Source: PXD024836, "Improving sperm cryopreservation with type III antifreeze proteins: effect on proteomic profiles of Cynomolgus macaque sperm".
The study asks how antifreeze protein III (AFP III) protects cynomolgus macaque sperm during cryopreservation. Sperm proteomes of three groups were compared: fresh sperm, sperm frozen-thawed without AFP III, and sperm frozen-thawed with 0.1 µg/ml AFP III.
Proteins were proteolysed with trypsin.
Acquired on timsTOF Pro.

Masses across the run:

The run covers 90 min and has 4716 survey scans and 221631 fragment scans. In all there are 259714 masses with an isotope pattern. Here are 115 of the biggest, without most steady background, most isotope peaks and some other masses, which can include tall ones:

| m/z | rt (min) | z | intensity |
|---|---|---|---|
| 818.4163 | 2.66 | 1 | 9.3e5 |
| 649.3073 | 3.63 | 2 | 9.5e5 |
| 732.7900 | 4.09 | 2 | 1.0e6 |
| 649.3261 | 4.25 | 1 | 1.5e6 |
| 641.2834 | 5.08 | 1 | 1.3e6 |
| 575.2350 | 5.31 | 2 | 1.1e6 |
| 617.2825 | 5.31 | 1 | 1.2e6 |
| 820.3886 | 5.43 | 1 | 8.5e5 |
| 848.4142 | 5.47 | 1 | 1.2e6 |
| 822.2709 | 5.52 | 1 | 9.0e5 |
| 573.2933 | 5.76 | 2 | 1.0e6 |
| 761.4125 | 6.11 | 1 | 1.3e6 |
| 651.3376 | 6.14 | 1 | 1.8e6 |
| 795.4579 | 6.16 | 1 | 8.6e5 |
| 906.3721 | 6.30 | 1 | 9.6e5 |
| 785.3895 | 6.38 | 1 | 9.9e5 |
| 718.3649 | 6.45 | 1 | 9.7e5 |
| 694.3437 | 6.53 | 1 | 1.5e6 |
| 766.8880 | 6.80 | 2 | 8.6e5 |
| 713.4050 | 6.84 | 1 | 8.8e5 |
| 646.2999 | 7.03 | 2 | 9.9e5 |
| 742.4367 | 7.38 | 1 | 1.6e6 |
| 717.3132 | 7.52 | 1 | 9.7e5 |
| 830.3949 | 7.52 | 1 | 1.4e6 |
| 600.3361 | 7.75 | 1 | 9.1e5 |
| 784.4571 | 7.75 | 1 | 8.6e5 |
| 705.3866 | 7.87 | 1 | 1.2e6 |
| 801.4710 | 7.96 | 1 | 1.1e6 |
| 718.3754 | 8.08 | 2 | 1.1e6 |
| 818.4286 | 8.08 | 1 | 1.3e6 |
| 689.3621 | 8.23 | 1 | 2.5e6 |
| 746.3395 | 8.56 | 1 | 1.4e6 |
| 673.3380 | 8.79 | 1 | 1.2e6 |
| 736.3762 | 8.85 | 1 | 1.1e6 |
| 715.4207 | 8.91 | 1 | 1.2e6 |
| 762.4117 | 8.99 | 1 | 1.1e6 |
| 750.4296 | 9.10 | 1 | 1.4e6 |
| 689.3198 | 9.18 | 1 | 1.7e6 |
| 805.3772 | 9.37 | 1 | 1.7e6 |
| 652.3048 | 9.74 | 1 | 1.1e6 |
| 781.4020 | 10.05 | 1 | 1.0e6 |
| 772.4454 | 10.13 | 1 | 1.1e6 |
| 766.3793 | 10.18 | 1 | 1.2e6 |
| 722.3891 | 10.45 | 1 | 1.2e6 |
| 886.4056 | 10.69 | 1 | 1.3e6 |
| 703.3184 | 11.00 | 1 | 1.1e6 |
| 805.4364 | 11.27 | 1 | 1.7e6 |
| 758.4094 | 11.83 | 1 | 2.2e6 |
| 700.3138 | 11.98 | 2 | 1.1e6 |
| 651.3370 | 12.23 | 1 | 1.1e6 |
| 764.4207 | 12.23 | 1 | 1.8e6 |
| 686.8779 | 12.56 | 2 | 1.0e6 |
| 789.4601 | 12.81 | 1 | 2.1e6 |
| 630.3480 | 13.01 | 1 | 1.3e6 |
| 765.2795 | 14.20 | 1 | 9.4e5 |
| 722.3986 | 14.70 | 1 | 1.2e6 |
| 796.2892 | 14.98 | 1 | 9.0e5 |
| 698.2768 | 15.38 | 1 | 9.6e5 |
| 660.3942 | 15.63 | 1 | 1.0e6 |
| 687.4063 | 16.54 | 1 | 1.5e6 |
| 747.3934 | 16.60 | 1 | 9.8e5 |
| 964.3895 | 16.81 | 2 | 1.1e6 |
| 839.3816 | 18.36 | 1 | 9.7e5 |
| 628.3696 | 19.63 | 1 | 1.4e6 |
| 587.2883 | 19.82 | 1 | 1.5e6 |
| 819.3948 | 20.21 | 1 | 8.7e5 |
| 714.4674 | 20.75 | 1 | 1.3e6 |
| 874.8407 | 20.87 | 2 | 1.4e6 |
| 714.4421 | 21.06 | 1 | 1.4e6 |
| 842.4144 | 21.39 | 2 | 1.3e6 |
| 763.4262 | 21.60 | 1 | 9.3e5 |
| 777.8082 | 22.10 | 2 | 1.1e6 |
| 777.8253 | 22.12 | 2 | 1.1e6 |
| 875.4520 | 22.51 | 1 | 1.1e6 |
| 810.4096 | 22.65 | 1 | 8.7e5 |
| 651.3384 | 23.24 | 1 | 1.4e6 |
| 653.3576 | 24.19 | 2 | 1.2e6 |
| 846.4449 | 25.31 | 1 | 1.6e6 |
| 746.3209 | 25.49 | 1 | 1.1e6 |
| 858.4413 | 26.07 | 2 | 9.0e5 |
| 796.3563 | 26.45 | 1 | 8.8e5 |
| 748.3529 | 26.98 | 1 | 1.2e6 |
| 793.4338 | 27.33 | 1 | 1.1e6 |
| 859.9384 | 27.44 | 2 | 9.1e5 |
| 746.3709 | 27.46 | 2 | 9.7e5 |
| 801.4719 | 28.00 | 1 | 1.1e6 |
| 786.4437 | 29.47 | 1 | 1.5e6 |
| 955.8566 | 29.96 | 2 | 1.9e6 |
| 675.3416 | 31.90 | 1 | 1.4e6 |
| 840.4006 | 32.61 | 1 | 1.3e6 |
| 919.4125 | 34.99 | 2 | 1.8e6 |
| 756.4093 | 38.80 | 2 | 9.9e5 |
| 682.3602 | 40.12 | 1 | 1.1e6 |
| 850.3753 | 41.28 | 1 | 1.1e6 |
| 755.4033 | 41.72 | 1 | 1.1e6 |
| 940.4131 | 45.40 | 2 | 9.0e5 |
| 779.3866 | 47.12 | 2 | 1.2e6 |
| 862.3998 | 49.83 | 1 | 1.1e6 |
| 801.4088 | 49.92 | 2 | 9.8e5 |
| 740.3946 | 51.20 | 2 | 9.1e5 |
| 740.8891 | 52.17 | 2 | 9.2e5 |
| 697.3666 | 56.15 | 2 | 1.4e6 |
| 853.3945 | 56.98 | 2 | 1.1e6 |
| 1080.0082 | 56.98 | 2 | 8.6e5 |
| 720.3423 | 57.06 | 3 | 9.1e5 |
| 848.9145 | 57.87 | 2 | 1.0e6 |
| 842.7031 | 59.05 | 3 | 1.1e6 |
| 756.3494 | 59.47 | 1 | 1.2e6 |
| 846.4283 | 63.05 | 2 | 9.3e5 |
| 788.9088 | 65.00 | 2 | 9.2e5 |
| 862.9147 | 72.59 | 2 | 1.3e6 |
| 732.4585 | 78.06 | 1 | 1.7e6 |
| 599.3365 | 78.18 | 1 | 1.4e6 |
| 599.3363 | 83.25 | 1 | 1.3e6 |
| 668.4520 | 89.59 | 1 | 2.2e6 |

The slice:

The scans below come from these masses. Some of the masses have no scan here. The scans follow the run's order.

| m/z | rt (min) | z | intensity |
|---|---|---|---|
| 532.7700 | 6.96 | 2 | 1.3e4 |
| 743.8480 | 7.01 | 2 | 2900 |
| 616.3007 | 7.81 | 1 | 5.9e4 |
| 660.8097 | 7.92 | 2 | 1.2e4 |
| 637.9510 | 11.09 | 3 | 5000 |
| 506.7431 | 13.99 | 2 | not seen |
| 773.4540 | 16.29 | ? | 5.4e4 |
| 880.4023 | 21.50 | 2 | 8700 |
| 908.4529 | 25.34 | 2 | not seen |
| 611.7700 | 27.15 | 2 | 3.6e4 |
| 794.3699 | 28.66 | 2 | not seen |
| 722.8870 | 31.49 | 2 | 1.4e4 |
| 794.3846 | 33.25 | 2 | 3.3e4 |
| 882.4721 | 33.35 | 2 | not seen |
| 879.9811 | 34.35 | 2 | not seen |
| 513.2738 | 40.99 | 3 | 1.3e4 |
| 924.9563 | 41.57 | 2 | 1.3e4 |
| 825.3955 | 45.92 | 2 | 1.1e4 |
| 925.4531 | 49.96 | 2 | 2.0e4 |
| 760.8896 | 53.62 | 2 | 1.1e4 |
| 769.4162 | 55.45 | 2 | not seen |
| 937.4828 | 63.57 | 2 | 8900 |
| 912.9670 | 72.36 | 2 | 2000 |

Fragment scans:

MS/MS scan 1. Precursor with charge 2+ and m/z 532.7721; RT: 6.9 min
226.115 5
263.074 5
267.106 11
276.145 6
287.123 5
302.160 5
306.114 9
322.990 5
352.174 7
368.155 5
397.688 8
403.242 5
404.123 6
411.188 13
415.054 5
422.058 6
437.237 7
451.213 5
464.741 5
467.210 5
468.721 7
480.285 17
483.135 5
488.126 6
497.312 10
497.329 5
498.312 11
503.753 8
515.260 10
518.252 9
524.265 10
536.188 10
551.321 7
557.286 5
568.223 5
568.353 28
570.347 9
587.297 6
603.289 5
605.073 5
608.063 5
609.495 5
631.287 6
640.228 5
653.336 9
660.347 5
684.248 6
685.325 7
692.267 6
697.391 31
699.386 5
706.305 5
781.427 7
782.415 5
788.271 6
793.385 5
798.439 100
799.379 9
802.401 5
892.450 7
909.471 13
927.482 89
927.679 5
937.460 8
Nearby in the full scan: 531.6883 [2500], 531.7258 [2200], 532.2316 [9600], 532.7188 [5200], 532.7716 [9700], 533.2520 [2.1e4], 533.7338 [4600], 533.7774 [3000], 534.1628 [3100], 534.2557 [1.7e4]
Call: HETEAPRPK
Confidence: 99%
Peak identities:
497.312: y4
568.353: y5
697.391: y6
798.439: y7
927.482: y8
267.106: b2
368.155: b3
568.223: b5
411.188: b7 2+
480.285: y4-NH3
551.321: y5-NH3
909.471: y8-H2O
451.213: b8-NH3 2+
524.265: precursor-NH3 2+

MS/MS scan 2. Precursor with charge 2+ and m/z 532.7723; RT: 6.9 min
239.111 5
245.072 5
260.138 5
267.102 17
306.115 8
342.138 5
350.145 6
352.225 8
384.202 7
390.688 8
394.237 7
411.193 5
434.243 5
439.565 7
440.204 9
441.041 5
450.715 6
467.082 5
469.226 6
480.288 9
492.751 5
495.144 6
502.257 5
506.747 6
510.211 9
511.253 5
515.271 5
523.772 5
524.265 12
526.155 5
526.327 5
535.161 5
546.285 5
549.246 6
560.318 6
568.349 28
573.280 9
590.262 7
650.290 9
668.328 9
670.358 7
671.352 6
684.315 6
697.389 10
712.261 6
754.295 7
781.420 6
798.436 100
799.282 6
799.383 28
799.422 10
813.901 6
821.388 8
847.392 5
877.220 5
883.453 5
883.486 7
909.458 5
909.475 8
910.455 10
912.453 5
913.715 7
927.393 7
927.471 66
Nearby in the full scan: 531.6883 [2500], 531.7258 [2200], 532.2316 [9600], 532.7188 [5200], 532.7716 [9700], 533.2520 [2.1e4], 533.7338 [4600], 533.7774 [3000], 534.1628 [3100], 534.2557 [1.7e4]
The same precursor as scan 1 and at about the same time. Shared peaks include that scan's b2, b7 2+, y5, y6, y7 and y8.
Call: HETEAPRPK
Confidence: 99%
Peak identities:
568.349: y5
697.389: y6
798.436: y7
927.471: y8
267.102: b2
411.193: b7 2+
480.288: y4-NH3
909.458: y8-H2O
910.455: y8-NH3
350.145: b3-H2O
450.715: b8-H2O 2+
239.111: a2

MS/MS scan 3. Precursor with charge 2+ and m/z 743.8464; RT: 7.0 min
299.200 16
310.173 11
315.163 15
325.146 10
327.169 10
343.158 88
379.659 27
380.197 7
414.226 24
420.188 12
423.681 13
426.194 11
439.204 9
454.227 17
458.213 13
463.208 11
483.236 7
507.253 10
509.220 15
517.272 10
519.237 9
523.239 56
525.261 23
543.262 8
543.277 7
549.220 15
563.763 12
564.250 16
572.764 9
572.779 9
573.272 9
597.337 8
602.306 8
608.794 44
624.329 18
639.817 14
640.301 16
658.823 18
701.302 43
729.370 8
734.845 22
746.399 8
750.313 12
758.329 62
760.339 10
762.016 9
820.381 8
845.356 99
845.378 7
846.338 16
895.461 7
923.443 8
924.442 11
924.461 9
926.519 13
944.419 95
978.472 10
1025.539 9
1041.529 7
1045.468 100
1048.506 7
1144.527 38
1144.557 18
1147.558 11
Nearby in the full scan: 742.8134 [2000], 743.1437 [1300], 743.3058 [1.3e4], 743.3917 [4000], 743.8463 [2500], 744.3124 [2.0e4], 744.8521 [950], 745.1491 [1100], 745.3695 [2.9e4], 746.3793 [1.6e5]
Call: GDVAVTVSGHTC[Carbamidomethyl]QR
Confidence: 99%
Peak identities:
463.208: y3
564.250: y4
701.302: y5
758.329: y6
845.378: y7
944.419: y8
1045.468: y9
523.239: y9 2+
1144.557: y10
572.779: y10 2+
343.158: b4
543.277: b6
729.370: b8
923.443: b10
563.763: y10-H2O 2+
325.146: b4-H2O
525.261: b6-H2O
624.329: b7-H2O
315.163: a4
734.845: precursor-H2O 2+

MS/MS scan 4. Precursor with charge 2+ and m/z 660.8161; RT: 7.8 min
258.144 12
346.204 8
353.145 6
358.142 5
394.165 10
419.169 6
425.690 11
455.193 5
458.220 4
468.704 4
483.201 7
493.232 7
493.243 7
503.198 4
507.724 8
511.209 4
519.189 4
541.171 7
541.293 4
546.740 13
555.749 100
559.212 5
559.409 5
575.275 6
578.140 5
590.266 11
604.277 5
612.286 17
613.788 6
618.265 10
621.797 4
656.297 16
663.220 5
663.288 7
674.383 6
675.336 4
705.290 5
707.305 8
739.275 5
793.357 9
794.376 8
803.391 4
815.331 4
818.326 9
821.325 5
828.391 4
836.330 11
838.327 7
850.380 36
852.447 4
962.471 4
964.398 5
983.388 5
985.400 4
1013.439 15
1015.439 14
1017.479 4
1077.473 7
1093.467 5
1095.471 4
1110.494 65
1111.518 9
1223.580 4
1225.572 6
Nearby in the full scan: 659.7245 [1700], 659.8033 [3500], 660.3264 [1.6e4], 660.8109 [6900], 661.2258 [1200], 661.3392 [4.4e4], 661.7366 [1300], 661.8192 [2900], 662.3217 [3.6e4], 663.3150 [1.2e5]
Call: PLPYGHYSMQK
Confidence: 99%
Peak identities:
493.243: y4
656.297: y5
793.357: y6
850.380: y7
425.690: y7 2+
1013.439: y8
1110.494: y9
555.749: y9 2+
1223.580: y10
612.286: y10 2+
828.391: b7
458.220: b8 2+
258.144: y2-NH3
1093.467: y9-NH3
546.740: y9-H2O 2+
705.290: internal-PYGHYS

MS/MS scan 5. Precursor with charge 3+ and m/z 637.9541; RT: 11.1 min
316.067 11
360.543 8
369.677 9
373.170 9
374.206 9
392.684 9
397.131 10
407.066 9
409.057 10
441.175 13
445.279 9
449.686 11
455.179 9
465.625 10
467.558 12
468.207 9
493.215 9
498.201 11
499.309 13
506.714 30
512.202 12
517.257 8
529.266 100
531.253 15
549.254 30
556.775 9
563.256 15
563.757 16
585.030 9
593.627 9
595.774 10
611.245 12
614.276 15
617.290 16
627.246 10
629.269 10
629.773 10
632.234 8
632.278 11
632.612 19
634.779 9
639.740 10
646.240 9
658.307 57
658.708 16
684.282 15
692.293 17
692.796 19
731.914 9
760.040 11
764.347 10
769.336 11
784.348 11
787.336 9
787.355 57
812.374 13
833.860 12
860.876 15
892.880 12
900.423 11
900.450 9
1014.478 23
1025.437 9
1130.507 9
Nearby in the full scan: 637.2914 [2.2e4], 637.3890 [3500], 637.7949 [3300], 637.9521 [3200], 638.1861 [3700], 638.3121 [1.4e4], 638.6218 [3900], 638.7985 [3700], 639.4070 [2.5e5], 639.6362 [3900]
Call: KPM[Oxidation]SWHDNLEEPADAR
Confidence: 90%
Peak identities:
529.266: y5
658.307: y6
787.355: y7
900.450: y8
1014.478: y9
449.686: b7 2+
506.714: b8 2+
563.256: b9 2+
692.293: b11 2+
833.860: b14 2+
769.336: y7-H2O
629.269: b5-NH3
441.175: b7-NH3 2+
498.201: b8-NH3 2+
860.876: b15-NH3 2+
632.278: precursor-NH3 3+
563.757: b9 2+ 13C
632.612: precursor-NH3 3+ 13C
692.796: b11 2+ 13C

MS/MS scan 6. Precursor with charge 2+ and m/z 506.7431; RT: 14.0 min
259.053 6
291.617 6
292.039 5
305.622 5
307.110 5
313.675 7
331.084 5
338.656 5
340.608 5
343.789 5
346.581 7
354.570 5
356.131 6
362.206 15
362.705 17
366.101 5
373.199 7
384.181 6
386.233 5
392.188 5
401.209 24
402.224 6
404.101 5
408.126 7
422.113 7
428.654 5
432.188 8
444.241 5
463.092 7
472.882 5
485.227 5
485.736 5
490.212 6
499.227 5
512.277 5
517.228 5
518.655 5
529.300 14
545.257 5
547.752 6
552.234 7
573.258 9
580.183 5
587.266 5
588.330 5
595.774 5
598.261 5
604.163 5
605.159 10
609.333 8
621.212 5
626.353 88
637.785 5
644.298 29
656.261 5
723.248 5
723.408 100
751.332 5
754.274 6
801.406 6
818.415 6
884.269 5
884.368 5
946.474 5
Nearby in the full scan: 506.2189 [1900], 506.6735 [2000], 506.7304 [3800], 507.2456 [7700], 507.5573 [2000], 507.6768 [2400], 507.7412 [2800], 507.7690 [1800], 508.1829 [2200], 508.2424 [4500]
Call: EC[Carbamidomethyl]PPKPER
Confidence: 99%
Peak identities:
401.209: y3
529.300: y4
626.353: y5
723.408: y6
362.206: y6 2+
384.181: y3-NH3
512.277: y4-NH3
609.333: y5-NH3

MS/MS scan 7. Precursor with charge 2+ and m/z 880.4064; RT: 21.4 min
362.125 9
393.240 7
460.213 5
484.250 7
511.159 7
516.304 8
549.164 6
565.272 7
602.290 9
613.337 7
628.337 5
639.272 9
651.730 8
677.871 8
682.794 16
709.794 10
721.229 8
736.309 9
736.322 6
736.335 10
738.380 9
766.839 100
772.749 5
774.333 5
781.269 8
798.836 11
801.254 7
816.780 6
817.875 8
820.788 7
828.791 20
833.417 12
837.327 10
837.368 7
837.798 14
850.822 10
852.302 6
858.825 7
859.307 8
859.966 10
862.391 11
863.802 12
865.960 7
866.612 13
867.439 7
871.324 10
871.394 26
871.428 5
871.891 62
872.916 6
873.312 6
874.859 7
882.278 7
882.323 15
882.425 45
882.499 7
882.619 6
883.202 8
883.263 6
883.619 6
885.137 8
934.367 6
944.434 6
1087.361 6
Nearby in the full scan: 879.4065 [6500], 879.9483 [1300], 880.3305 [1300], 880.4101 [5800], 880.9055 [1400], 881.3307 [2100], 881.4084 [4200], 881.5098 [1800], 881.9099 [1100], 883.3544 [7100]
Call: QVPASHDSELMASMTR
Confidence: 85%
Peak identities:
565.272: y5
639.272: y11 2+
682.794: y12 2+
766.839: y14 2+
709.794: y13-NH3 2+
871.394: precursor-H2O 2+
871.891: precursor-NH3 2+

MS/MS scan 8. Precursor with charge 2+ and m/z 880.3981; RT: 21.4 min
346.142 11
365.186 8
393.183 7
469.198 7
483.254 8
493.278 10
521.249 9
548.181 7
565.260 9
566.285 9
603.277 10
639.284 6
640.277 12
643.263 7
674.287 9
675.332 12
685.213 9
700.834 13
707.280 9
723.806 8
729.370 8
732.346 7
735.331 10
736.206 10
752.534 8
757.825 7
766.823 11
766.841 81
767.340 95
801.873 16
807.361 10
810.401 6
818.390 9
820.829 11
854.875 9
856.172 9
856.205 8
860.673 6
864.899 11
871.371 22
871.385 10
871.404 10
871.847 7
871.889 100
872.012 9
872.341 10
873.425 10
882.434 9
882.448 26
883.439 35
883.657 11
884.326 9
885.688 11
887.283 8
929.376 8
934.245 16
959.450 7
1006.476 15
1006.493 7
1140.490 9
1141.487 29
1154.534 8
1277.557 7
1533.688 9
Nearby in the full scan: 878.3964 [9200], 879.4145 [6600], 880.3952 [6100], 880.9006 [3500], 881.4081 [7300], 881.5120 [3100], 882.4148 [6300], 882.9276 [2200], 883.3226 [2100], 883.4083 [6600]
Call: QVPASHDSELMASMTR
Confidence: 45%
Peak identities:
1140.490: y10
1277.557: y11
639.284: y11 2+
766.841: y14 2+
483.254: b5
735.331: b7
674.287: y12-NH3 2+
757.825: y14-H2O 2+
807.361: y15-H2O 2+
603.277: b6-NH3
871.404: precursor-H2O 2+
871.889: precursor-NH3 2+
393.183: internal-PASH
767.340: y14 2+ 13C

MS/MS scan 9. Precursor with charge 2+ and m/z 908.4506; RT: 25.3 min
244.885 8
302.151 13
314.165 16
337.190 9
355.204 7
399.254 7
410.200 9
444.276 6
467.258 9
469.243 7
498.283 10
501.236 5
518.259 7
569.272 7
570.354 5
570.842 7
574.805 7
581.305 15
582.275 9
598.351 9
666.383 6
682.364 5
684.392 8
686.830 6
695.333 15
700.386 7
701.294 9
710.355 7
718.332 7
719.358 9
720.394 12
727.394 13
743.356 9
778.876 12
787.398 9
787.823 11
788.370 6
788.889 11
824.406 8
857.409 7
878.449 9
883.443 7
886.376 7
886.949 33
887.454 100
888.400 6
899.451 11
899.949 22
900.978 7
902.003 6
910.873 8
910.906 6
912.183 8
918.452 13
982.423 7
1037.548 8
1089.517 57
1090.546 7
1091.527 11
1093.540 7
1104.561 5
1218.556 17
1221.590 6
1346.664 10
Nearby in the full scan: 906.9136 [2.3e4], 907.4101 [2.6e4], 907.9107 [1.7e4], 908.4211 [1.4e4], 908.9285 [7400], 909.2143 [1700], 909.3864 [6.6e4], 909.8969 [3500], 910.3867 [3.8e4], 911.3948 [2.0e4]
Call: no peptide assigned

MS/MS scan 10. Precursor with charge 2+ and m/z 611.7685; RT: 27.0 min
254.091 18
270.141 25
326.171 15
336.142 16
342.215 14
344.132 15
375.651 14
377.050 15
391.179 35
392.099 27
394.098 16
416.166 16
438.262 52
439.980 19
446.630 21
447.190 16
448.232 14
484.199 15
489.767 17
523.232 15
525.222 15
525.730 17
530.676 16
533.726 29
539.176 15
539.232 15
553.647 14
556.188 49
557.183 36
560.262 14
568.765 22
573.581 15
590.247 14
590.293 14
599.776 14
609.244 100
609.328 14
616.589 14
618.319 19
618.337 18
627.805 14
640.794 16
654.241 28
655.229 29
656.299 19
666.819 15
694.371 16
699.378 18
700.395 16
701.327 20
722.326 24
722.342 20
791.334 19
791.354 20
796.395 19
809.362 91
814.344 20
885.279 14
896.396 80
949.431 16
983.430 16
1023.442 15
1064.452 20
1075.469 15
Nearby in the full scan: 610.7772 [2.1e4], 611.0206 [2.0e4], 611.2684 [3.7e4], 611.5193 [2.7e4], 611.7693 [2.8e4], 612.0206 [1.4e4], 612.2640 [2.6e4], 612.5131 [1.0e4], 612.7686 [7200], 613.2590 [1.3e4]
Call: AS[Dehydrated]WSSLSMDEK
Confidence: 80%
Peak identities:
391.179: y3
609.244: y5
722.342: y6
809.362: y7
896.396: y8
701.327: b7
791.354: y7-H2O
1064.452: y9-H2O
814.344: b8-H2O
447.190: internal-LSMD

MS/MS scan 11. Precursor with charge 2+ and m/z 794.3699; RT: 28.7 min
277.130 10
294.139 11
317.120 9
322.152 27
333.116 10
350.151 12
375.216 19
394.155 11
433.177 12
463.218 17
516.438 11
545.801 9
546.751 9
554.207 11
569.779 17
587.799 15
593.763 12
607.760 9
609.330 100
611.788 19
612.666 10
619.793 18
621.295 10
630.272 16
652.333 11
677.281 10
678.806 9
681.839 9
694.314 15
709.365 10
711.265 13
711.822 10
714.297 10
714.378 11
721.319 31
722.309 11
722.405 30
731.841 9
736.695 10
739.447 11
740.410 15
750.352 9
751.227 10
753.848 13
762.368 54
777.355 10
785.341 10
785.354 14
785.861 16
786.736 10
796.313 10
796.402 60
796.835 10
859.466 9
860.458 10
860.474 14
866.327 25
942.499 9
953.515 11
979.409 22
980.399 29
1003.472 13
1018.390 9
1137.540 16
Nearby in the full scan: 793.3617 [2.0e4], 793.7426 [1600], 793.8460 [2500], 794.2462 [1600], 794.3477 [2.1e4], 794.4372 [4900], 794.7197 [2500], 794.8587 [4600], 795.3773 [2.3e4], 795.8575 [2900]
Call: YWTM[Oxidation]MHIPHVEK
Confidence: 50%
Lower-ranked matches: YWTMM[Oxidation]HIPHVEK - 45%
Localization is not certain.
Peak identities, taking the likeliest candidate:
375.216: y3
609.330: y5
722.405: y6
859.466: y7
1137.540: y9
619.793: y10 2+
350.151: b2
866.327: b6
979.409: b7
721.319: b11 2+
587.799: y10-CH4SO 2+
433.177: b3-H2O
711.265: b5-H2O
322.152: a2
762.368: precursor-CH4SO 2+
785.354: precursor-H2O 2+
785.861: precursor-NH3 2+

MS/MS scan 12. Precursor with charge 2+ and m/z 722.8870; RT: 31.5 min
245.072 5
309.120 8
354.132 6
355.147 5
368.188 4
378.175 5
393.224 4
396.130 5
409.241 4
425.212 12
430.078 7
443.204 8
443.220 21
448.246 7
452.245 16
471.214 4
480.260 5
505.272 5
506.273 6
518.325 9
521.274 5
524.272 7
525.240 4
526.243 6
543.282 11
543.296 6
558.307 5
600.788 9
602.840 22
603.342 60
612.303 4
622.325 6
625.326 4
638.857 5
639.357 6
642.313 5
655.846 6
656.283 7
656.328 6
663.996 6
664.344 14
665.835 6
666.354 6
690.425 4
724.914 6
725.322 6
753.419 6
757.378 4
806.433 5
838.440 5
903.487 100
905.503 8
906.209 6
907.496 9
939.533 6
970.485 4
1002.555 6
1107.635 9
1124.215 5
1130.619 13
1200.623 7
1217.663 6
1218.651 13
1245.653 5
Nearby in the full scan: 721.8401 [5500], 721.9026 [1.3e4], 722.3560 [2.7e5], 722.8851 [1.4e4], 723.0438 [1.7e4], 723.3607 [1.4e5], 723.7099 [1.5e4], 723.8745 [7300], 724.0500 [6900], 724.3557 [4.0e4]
Call: VQSQVPLATC[Carbamidomethyl]LTK
Confidence: 99%
Peak identities:
521.274: y4
622.325: y5
806.433: y7
903.487: y8
452.245: y8 2+
1002.555: y9
1130.619: y10
1217.663: y11
443.220: b4
639.357: b6
1200.623: y11-NH3
664.344: y12-H2O 2+
425.212: b4-H2O
524.272: b5-H2O
907.496: b9-NH3

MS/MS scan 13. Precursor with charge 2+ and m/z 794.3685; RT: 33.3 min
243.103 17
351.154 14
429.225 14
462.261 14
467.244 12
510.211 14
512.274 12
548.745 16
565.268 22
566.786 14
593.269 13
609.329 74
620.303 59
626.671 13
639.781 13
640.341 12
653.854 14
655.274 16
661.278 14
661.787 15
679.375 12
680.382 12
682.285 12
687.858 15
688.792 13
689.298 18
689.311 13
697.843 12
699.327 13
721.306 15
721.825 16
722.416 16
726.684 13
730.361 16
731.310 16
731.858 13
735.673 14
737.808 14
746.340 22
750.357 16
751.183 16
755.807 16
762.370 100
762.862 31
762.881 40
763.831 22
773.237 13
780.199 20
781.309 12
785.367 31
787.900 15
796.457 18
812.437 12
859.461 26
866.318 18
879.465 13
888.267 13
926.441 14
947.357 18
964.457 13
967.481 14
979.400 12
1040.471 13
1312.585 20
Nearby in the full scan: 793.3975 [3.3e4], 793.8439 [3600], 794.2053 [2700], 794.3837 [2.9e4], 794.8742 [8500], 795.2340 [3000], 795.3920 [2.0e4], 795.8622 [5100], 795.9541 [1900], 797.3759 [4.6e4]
Call: YWTM[Oxidation]MHIPHVEK
Confidence: 45%
Lower-ranked matches: YWTMM[Oxidation]HIPHVEK - 20%
Localization is not certain.
Peak identities, taking the likeliest candidate:
512.274: y4
609.329: y5
722.416: y6
859.461: y7
866.318: b6
979.400: b7
1312.585: b10
721.306: b11 2+
762.370: precursor-CH4SO 2+
785.367: precursor-H2O 2+

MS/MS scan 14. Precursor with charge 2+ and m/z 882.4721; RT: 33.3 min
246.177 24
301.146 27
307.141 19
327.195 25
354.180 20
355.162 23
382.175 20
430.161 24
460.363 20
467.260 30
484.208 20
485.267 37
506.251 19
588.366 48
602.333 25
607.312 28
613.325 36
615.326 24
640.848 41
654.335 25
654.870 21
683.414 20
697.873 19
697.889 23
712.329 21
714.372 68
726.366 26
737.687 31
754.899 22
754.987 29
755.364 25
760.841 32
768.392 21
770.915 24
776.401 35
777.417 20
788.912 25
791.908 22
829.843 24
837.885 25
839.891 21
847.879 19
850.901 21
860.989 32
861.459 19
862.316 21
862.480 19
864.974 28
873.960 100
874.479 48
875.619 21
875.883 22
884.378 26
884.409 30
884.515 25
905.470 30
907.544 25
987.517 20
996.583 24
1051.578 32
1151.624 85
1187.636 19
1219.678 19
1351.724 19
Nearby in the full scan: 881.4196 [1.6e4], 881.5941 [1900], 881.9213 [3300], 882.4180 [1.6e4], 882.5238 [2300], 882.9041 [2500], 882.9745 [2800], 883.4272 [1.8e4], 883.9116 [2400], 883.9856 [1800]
Call: IVNSAQTGSFK[Carbamyl]QLTVK
Confidence: 35%
Peak identities:
246.177: y2
588.366: y5
1151.624: y10
776.401: y14 2+
485.267: b5
613.325: b6
714.372: b7
467.260: b5-H2O
873.960: precursor-NH3 2+
301.146: internal-VNS

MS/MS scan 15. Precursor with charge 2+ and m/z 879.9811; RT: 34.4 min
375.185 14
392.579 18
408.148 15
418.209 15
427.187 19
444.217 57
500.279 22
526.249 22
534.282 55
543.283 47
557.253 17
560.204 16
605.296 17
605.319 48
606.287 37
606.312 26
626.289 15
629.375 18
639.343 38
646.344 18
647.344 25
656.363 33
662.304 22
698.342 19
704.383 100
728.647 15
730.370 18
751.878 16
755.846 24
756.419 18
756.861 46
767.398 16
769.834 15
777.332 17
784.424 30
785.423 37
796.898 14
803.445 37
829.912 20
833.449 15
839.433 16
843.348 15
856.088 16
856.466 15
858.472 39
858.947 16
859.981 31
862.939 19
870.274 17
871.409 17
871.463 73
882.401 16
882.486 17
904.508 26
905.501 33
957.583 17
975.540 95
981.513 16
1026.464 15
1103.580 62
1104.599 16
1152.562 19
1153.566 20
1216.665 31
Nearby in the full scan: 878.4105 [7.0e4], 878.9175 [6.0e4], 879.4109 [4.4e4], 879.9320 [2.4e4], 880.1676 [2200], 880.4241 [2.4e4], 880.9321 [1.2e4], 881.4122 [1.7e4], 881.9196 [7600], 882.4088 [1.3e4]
Call: SQGK[Carbamyl]VLQATVVAVGSGSK
Confidence: 40%
Peak identities:
534.282: y6
605.319: y7
704.383: y8
803.445: y9
904.508: y10
975.540: y11
1103.580: y12
1216.665: y13
444.217: b4
543.283: b5
656.363: b6
784.424: b7
427.187: b4-NH3
526.249: b5-NH3
639.343: b6-NH3
767.398: b7-NH3
871.463: precursor-NH3 2+

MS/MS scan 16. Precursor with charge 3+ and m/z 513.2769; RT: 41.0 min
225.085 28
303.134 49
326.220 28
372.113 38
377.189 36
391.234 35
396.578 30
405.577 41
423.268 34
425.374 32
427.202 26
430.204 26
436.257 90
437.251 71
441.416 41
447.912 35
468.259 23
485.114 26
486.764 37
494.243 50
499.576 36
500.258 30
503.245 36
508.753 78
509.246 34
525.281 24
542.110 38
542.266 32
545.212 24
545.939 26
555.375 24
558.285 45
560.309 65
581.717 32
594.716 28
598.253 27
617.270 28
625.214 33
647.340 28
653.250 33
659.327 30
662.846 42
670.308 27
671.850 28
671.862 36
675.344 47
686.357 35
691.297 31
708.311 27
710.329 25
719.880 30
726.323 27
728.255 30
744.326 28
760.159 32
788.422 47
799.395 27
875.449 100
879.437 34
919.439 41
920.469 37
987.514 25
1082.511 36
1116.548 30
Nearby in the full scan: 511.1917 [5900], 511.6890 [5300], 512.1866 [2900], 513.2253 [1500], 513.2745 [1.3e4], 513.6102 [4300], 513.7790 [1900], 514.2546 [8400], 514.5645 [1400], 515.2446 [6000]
Call: VPPLQQSLDHYLK
Confidence: 99%
Peak identities:
423.268: y3
560.309: y4
675.344: y5
788.422: y6
875.449: y7
719.880: y12 2+
558.285: b10 2+
662.846: y11-NH3 2+

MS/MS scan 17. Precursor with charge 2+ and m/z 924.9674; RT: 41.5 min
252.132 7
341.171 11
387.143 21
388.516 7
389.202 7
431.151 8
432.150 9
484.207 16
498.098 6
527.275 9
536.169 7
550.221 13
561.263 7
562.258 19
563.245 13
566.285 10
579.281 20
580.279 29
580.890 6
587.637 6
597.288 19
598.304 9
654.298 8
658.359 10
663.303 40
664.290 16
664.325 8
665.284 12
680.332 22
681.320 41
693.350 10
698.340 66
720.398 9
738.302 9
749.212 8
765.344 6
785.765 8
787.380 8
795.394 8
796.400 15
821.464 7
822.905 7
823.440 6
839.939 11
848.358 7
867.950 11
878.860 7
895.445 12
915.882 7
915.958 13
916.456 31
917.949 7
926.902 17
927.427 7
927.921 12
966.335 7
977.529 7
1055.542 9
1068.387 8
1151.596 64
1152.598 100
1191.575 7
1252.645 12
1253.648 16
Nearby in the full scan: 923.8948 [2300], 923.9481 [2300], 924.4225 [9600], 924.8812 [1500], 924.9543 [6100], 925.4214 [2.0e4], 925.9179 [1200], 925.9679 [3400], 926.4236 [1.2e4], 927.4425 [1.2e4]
Call: NGPNTLTPPPTTPEWVK
Confidence: 90%
Peak identities:
658.359: y5
1151.596: y10
1252.645: y11
867.950: y16 2+
484.207: b5
597.288: b6
698.340: b7
795.394: b8
1191.575: b12
579.281: b6-H2O
680.332: b7-H2O
681.320: b7-NH3
915.958: precursor-H2O 2+
916.456: precursor-NH3 2+
527.275: internal-PNTLT
1253.648: y11 13C

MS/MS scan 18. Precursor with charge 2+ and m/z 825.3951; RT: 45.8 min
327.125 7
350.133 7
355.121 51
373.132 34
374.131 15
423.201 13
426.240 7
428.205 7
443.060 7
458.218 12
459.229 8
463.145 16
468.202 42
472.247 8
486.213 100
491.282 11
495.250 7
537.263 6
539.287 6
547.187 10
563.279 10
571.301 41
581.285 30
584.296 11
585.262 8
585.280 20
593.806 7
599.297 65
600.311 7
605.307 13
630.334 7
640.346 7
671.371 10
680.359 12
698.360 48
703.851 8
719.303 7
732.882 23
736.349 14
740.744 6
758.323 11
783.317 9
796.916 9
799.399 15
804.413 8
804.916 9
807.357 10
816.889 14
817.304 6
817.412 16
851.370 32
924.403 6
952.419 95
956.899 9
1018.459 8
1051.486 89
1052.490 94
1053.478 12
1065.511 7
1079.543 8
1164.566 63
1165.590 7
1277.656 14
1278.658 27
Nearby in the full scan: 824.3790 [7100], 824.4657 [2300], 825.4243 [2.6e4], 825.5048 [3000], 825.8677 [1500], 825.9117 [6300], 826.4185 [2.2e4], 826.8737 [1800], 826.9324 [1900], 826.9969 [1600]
Call: EGGEIIVTDMDTIEK
Confidence: 99%
Peak identities:
605.307: y5
736.349: y6
851.370: y7
952.419: y8
1051.486: y9
1164.566: y10
1277.656: y11
703.851: y12 2+
373.132: b4
486.213: b5
599.297: b6
698.360: b7
799.399: b8
355.121: b4-H2O
468.202: b5-H2O
581.285: b6-H2O
680.359: b7-H2O
458.218: a5
571.301: a6
816.889: precursor-NH3 2+
463.145: internal-TDMD
1052.490: y9 13C

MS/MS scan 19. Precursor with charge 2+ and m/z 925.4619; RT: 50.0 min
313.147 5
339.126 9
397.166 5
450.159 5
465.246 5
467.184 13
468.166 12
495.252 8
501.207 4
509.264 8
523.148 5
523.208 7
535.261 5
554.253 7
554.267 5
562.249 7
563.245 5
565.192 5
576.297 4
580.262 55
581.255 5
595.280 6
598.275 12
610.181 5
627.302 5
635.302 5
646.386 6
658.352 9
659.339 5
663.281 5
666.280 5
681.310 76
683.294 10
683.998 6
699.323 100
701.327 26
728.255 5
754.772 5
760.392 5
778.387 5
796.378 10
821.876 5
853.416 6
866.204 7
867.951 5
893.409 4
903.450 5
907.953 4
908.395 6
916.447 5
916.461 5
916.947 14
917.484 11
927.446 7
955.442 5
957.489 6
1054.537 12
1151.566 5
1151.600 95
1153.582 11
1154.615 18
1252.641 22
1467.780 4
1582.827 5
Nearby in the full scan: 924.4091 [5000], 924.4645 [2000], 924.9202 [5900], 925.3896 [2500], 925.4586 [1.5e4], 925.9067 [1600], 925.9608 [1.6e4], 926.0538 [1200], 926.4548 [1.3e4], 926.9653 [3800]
Compared with scan 17, this peptide measures about 0.99 Da heavier. Shared peaks include scan 17's y5, y10, y11 and y16 2+. Moved by the same mass: scan 17's b6 to 598.275, b7 to 699.323, b8 to 796.378.
Call: N[Deamidated]GPNTLTPPPTTPEWVK
Confidence: 85%
Peak identities:
658.352: y5
957.489: y8
1054.537: y9
1151.600: y10
576.297: y10 2+
1252.641: y11
867.951: y16 2+
598.275: b6
699.323: b7
796.378: b8
893.409: b9
467.184: b5-H2O
468.166: b5-NH3
580.262: b6-H2O
581.255: b6-NH3
681.310: b7-H2O
916.461: precursor-H2O 2+
916.947: precursor-NH3 2+
313.147: internal-PNT

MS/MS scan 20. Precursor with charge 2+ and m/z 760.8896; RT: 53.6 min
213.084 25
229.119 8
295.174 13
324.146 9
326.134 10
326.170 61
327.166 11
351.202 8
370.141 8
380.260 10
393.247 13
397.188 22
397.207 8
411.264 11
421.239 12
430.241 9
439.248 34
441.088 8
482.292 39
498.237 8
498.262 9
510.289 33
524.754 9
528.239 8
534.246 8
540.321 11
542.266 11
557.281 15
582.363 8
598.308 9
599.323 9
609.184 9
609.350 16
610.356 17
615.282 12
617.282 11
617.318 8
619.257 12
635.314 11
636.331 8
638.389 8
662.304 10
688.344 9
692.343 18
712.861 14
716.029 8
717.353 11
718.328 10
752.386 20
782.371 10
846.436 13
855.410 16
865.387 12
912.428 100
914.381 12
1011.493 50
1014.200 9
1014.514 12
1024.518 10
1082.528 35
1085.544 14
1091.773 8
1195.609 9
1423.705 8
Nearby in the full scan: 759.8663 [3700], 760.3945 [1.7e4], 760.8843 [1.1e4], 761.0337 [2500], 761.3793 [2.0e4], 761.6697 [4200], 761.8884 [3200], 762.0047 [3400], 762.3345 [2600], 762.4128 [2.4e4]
Call: PDLLAVGYGHFGFK
Confidence: 99%
Peak identities:
351.202: y3
498.262: y4
635.314: y5
692.343: y6
855.410: y7
912.428: y8
1011.493: y9
1082.528: y10
1195.609: y11
598.308: y11 2+
1423.705: y13
213.084: b2
326.170: b3
439.248: b4
510.289: b5
609.350: b6
421.239: b4-H2O
482.292: a5
752.386: precursor-NH3 2+

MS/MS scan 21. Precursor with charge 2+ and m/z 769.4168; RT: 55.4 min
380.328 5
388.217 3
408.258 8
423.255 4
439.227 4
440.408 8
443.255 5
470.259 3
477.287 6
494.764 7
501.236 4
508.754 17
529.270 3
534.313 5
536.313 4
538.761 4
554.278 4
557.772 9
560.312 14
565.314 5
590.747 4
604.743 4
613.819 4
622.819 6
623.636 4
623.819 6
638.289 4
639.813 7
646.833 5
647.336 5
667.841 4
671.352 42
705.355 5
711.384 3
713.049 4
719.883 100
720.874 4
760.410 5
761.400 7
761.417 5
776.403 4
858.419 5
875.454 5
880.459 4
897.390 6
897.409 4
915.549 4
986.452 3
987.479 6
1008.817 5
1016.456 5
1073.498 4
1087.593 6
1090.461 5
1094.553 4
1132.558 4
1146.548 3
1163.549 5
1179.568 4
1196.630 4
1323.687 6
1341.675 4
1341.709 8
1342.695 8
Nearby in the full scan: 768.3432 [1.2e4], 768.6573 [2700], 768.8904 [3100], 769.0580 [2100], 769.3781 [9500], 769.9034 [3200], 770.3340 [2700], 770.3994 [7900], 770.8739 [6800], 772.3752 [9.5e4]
The same neutral mass as scan 16, at another charge, but 14 min later. The peaks in common include that scan's y4, y7 and y12 2+.
Call: VPPLQQSLDHYLK
Confidence: 60%
Peak identities:
423.255: y3
560.312: y4
875.454: y7
622.819: y10 2+
1341.709: y11
671.352: y11 2+
719.883: y12 2+
639.813: b11 2+
858.419: y7-NH3
557.772: y9-NH3 2+
613.819: y10-H2O 2+
1323.687: y11-H2O
760.410: precursor-H2O 2+

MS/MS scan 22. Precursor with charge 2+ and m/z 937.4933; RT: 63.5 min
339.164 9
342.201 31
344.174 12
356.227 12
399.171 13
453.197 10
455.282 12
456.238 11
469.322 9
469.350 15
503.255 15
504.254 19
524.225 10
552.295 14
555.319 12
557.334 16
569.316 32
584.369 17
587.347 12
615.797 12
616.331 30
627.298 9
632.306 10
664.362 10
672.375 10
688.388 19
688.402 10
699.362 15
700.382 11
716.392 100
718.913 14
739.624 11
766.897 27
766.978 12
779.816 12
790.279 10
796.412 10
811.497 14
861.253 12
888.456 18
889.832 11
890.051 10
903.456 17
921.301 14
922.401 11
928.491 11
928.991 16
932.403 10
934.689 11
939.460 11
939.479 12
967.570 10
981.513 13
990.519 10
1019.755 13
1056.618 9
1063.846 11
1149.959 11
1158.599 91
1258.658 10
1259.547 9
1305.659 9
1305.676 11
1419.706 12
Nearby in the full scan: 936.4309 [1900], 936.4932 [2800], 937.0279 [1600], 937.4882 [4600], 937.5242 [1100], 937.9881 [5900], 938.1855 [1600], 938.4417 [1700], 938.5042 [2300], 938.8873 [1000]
Call: VLELNFPASSSLIGSPSR
Confidence: 90%
Peak identities:
503.255: y5
616.331: y6
990.519: y10
1158.599: y12
1305.676: y13
1419.706: y14
766.897: y15 2+
342.201: b3
455.282: b4
569.316: b5
716.392: b6
1258.658: b12
552.295: b5-NH3
699.362: b6-NH3
796.412: b7-NH3
688.402: a6
928.491: precursor-H2O 2+
928.991: precursor-NH3 2+

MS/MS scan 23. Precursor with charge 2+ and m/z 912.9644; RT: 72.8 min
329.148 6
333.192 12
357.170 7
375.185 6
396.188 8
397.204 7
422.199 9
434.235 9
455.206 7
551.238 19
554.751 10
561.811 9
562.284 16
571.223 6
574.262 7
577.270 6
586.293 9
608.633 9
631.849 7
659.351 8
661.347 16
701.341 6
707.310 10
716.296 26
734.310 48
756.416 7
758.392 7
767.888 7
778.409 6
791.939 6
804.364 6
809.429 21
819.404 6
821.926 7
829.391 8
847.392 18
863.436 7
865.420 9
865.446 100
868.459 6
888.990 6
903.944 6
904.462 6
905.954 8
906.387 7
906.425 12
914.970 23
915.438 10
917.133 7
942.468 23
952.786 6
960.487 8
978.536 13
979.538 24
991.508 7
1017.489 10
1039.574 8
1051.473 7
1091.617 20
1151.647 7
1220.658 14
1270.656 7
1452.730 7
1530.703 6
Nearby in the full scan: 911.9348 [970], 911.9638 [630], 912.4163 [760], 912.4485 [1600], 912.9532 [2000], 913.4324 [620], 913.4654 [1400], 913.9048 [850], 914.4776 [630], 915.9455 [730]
Call: TTATTEELLGFVQTWK
Confidence: 90%
Peak identities:
333.192: y2
434.235: y3
562.284: y4
865.446: y7
978.536: y8
1091.617: y9
1220.658: y10
375.185: b4
734.310: b7
847.392: b8
960.487: b9
1017.489: b10
767.888: y13-NH3 2+
357.170: b4-H2O
716.296: b7-H2O
829.391: b8-H2O
942.468: b9-H2O
819.404: a8
903.944: precursor-H2O 2+
904.462: precursor-NH3 2+

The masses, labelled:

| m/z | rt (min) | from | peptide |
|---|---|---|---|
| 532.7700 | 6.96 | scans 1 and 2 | HETEAPRPK |
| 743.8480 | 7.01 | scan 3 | GDVAVTVSGHTC[Carbamidomethyl]QR |
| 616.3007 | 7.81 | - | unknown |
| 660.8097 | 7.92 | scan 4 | PLPYGHYSMQK |
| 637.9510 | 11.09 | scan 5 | KPM[Oxidation]SWHDNLEEPADAR |
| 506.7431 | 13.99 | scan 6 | EC[Carbamidomethyl]PPKPER |
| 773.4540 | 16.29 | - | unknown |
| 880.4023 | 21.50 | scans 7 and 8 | QVPASHDSELMASMTR |
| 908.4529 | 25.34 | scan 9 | unknown |
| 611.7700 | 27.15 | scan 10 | AS[Dehydrated]WSSLSMDEK (uncertain) |
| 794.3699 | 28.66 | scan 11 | YWTM[Oxidation]MHIPHVEK (site uncertain) |
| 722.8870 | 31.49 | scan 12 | VQSQVPLATC[Carbamidomethyl]LTK |
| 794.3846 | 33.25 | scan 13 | YWTM[Oxidation]MHIPHVEK (only a guess) |
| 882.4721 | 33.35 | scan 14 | IVNSAQTGSFK[Carbamyl]QLTVK (only a guess) |
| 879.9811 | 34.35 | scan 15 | SQGK[Carbamyl]VLQATVVAVGSGSK (only a guess) |
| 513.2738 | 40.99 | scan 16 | VPPLQQSLDHYLK |
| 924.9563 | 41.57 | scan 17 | NGPNTLTPPPTTPEWVK |
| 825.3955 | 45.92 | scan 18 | EGGEIIVTDMDTIEK |
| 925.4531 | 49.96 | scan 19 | N[Deamidated]GPNTLTPPPTTPEWVK |
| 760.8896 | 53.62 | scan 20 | PDLLAVGYGHFGFK |
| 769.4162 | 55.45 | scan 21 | VPPLQQSLDHYLK (uncertain) |
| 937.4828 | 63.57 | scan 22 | VLELNFPASSSLIGSPSR |
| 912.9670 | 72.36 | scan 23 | TTATTEELLGFVQTWK |